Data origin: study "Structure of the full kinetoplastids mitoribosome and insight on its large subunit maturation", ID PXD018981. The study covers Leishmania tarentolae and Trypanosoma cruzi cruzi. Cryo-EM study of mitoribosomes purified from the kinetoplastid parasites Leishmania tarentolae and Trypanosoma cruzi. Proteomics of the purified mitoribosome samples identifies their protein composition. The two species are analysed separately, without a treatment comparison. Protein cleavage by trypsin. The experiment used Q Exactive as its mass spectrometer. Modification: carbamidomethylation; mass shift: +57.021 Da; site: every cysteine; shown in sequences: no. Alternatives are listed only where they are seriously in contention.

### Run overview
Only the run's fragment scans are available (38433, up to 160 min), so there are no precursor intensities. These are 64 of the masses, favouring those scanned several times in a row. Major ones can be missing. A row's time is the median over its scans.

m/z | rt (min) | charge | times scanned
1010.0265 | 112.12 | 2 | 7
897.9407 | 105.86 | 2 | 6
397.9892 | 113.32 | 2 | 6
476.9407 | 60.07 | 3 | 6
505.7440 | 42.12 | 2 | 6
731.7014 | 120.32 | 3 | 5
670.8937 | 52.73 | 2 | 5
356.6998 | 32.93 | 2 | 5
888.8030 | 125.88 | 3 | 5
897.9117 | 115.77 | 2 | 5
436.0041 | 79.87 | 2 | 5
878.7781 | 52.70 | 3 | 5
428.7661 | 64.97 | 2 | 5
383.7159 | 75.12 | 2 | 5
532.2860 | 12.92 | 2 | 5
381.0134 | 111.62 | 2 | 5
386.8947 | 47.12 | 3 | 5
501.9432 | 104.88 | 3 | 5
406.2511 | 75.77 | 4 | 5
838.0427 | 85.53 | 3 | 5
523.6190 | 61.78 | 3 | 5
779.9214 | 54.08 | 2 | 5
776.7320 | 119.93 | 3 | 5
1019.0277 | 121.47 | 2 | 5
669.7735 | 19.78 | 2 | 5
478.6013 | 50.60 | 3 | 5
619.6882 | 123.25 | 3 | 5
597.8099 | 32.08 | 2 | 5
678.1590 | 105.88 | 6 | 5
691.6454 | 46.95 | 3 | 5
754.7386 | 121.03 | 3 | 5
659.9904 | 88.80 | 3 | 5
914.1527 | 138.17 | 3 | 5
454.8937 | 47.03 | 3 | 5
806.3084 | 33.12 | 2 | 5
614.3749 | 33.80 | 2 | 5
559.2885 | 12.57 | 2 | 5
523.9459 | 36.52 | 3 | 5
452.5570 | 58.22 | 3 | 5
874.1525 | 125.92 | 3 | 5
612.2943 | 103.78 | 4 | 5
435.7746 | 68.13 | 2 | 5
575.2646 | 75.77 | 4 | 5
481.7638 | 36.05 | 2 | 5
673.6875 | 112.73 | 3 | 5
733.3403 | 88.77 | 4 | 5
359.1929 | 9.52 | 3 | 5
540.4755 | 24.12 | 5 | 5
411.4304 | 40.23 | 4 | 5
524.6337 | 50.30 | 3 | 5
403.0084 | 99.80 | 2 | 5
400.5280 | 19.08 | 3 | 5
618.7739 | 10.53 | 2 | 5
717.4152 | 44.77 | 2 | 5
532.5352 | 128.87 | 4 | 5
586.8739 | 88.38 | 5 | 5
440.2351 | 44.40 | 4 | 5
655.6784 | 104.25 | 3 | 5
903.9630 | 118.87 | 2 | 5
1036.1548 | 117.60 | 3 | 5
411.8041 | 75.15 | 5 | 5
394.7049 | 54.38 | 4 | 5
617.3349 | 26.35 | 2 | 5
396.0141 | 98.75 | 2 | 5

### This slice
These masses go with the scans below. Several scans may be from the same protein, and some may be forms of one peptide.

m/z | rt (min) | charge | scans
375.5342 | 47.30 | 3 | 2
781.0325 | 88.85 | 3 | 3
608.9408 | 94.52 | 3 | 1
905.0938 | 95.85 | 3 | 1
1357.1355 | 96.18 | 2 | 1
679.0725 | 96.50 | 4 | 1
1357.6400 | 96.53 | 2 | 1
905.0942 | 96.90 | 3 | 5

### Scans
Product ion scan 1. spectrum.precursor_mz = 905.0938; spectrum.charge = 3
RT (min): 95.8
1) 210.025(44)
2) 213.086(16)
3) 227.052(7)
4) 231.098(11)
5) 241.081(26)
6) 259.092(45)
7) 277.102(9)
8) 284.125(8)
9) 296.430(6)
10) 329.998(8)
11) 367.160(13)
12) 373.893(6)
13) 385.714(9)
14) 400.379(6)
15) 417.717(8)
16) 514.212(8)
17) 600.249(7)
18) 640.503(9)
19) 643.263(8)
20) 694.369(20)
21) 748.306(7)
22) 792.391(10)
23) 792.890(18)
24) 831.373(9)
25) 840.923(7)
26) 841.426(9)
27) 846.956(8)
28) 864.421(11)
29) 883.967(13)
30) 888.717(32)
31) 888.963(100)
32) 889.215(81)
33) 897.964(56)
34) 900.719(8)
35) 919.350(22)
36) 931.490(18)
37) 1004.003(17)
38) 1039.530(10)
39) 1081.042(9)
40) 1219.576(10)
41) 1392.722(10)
Rank 1: VLCSSGAKKPPSGWEPIPDATEEEE 90%
Protein: Uncharacterized protein (C3747_276g19, A0A2V2VEA0, Trypanosoma cruzi)
Fragment annotation:
213.086	int PD
231.098	int TE
259.092	y2-H2O
277.102	y2
284.125	int PDA
514.212	int PDATE
792.890	b15++
841.426	b16++
888.963	b17-H2O++
897.964	b17++
919.350	y8
931.490	b9
1004.003	b19++
1039.530	b20++
1081.042	b21-H2O++

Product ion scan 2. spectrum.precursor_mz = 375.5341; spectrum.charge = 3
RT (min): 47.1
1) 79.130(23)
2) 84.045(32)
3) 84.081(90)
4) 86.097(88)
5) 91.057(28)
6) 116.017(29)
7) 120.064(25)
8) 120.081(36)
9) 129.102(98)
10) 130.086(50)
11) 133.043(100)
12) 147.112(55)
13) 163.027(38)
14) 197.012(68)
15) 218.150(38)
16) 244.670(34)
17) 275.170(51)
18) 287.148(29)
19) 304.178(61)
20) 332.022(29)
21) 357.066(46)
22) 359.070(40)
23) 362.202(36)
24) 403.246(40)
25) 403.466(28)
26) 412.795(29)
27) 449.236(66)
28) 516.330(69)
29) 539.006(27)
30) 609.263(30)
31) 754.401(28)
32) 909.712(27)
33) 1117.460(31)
Rank 1: FRVLCSSGAK 99%
Protein: Uncharacterized protein (C3747_276g19, A0A2V2VEA0, Trypanosoma cruzi)
Fragment annotation:
84.081	imm(K-NH3)
86.097	imm(L/I)
120.081	imm(F)
129.102	y1-H2O
130.086	y1-NH3
133.043	imm(C(cam))
147.112	y1
218.150	y2
275.170	y3
287.148	b2-NH3
304.178	b2
362.202	y4
403.246	b3
449.236	y5
516.330	b4
609.263	y6

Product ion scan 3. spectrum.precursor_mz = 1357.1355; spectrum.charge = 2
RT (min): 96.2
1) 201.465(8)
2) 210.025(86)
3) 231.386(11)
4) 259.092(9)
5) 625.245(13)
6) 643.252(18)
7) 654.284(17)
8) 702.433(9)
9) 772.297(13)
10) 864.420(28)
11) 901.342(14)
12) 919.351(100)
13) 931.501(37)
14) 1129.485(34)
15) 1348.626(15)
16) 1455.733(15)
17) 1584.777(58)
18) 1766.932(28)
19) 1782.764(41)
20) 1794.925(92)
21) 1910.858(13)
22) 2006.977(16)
Rank 1: VLCSSGAKKPPSGWEPIPDATEEEE 90%
Protein: Uncharacterized protein (C3747_276g19, A0A2V2VEA0, Trypanosoma cruzi)
Fragment annotation:
259.092	y2-H2O
643.252	int PDATEE
654.284	int PPSGWE
901.342	y8-H2O
919.351	y8
931.501	b9
1129.485	y10
1348.626	precursor-NH3++
1455.733	b14
1584.777	b15
1782.764	y16
1794.925	b17
1910.858	y17
2006.977	b19

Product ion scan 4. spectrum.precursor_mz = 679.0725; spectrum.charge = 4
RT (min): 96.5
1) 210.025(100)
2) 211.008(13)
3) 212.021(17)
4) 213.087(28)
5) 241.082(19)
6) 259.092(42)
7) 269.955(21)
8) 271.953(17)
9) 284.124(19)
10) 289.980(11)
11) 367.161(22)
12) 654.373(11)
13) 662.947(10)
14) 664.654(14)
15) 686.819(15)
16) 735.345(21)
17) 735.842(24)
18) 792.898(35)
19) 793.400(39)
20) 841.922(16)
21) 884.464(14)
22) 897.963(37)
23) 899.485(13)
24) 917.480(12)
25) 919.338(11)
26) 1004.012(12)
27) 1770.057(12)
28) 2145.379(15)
The same neutral mass as scan 1, in a different charge state. Shared peaks include that scan's b15++, b17++, b19++ and y8.
Rank 1: VLCSSGAKKPPSGWEPIPDATEEEE 60%
Protein: Uncharacterized protein (C3747_276g19, A0A2V2VEA0, Trypanosoma cruzi), if the peptide is right
Fragment annotation:
259.092	y2-H2O
284.124	int PDA
792.898	b15++
793.400	b15++ iso1
897.963	b17++
919.338	y8
1004.012	b19++

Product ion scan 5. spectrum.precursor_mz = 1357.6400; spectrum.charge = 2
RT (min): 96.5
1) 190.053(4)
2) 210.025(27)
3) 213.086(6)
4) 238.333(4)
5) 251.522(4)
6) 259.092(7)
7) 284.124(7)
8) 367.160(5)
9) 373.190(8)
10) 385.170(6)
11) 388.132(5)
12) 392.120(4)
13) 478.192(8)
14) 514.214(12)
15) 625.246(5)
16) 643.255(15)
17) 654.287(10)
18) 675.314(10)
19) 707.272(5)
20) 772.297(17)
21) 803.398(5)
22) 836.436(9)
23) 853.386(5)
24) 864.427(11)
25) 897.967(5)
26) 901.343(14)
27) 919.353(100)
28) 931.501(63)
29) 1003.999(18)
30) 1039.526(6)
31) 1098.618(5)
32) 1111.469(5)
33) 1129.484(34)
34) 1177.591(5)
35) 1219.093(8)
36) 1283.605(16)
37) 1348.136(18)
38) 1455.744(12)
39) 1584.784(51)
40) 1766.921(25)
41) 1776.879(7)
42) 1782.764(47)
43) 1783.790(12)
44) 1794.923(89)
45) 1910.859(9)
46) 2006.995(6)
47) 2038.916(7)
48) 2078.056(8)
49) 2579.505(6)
Rank 1: VLCSSGAKKPPSGWEPIPDATEEEE selected as M+1 90%
Protein: Uncharacterized protein (C3747_276g19, A0A2V2VEA0, Trypanosoma cruzi)
Fragment annotation:
213.086	int PD
259.092	y2-H2O
284.124	int PDA
373.190	b3
385.170	int PDAT
388.132	y3-H2O
392.120	int CSSG
514.214	int PDATE
643.255	int PDATEE
654.287	int PPSGWE
675.314	b7
707.272	y6
803.398	b8
897.967	b17++
901.343	y8-H2O
919.353	y8
931.501	b9
1003.999	b19++
1039.526	b20++
1111.469	y10-H2O
1129.484	y10
1219.093	b23++
1283.605	b24++
1348.136	precursor-H2O++
1455.744	b14
1584.784	b15
1766.921	a17
1776.879	b17-H2O
1782.764	y16
1794.923	b17
1910.859	y17
2006.995	b19
2078.056	b20

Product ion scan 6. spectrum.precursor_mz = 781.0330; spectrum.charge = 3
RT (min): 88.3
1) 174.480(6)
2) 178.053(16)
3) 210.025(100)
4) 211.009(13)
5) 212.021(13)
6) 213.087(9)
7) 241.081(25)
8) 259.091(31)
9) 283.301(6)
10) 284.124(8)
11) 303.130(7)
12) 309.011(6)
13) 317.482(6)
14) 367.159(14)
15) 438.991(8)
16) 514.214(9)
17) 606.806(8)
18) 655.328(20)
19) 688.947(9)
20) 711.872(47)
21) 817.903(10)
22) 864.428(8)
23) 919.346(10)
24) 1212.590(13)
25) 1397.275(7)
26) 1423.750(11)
Relative to scan 1, the neutral mass is about 372.18 Da lighter. Recurring here: scan 1's y8. Moved by the same mass, divided by the ion's charge: that scan's b15++ to 606.806 (b12++ here), b16++ to 655.328 (b13++ here), b17++ to 711.872 (b14++ here), b19++ to 817.903 (b16++ here).
Rank 1: SSGAKKPPSGWEPIPDATEEEE 60%
Protein: Uncharacterized protein (C3747_276g19, A0A2V2VEA0, Trypanosoma cruzi), if the peptide is right
Fragment annotation:
259.091	y2-H2O
284.124	int PDA
303.130	b4
514.214	int PDATE
606.806	b12++
655.328	b13++
711.872	b14++
817.903	b16++
919.346	y8
1212.590	b12

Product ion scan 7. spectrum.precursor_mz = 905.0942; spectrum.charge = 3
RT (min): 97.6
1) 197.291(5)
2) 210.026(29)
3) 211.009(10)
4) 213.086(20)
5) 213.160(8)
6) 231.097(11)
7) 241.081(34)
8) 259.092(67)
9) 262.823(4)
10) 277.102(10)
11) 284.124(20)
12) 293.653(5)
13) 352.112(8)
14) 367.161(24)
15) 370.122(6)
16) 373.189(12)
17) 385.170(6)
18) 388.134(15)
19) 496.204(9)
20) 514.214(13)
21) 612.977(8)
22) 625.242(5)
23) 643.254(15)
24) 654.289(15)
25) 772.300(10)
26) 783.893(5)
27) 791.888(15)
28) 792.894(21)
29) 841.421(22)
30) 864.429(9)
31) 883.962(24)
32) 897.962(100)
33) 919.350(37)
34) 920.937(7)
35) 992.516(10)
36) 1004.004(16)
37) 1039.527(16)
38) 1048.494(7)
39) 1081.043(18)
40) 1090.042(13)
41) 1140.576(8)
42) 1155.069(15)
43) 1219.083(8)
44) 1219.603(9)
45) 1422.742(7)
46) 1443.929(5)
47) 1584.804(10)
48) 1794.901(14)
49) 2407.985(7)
The same precursor as scan 1, but 2 min later. The peaks in common include scan 1's b15++, b16++, b17++, b19++, b20++, y2 and y8.
Rank 1: VLCSSGAKKPPSGWEPIPDATEEEE 90%
Protein: Uncharacterized protein (C3747_276g19, A0A2V2VEA0, Trypanosoma cruzi)
Fragment annotation:
213.086	int PD
213.160	b2
231.097	int TE
259.092	y2-H2O
277.102	y2
284.124	int PDA
373.189	b3
385.170	int PDAT
388.134	y3-H2O
514.214	int PDATE
643.254	int PDATEE
654.289	int PPSGWE
783.893	b15-H2O++
792.894	b15++
841.421	b16++
897.962	b17++
919.350	y8
1004.004	b19++
1039.527	b20++
1081.043	b21-H2O++
1090.042	b21++
1219.083	b23++
1794.901	b17

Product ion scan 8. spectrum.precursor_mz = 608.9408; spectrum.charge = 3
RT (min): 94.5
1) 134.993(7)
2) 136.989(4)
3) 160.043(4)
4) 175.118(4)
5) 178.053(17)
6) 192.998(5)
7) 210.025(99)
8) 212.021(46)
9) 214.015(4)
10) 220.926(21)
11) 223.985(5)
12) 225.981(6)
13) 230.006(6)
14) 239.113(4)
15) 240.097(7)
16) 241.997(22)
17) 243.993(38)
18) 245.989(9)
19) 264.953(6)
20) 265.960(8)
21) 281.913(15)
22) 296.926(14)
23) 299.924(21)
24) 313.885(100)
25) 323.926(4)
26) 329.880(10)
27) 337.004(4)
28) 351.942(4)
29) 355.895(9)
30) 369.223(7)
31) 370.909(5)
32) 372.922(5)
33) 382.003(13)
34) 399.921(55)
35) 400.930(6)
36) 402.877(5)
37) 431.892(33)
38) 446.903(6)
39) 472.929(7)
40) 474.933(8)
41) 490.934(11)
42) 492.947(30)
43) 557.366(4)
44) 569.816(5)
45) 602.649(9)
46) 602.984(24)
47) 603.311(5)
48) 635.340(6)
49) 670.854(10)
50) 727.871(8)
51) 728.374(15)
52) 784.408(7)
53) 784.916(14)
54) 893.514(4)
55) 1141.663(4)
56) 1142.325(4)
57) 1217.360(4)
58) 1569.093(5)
Rank 1: unknown

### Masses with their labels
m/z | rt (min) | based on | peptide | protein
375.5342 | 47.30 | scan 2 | FRVLCSSGAK | Uncharacterized protein (A0A2V2VEA0)
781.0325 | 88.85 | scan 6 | SSGAKKPPSGWEPIPDATEEEE (uncertain) | Uncharacterized protein (A0A2V2VEA0), if the peptide is right
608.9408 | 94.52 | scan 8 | unassigned | -
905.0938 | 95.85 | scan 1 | VLCSSGAKKPPSGWEPIPDATEEEE | Uncharacterized protein (A0A2V2VEA0)
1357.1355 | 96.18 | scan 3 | VLCSSGAKKPPSGWEPIPDATEEEE | Uncharacterized protein (A0A2V2VEA0)
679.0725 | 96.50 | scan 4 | VLCSSGAKKPPSGWEPIPDATEEEE (uncertain) | Uncharacterized protein (A0A2V2VEA0), if the peptide is right
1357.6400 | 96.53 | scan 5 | VLCSSGAKKPPSGWEPIPDATEEEE selected as M+1 | Uncharacterized protein (A0A2V2VEA0)
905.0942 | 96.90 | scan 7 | VLCSSGAKKPPSGWEPIPDATEEEE | Uncharacterized protein (A0A2V2VEA0)

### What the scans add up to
- Scans 1, 2, 3, 5 and 7: 2 peptides of Uncharacterized protein (C3747_276g19, A0A2V2VEA0, Trypanosoma cruzi). These scans cover residues 154-180 of its 180 residues. Scans 4 and 6 may belong here too.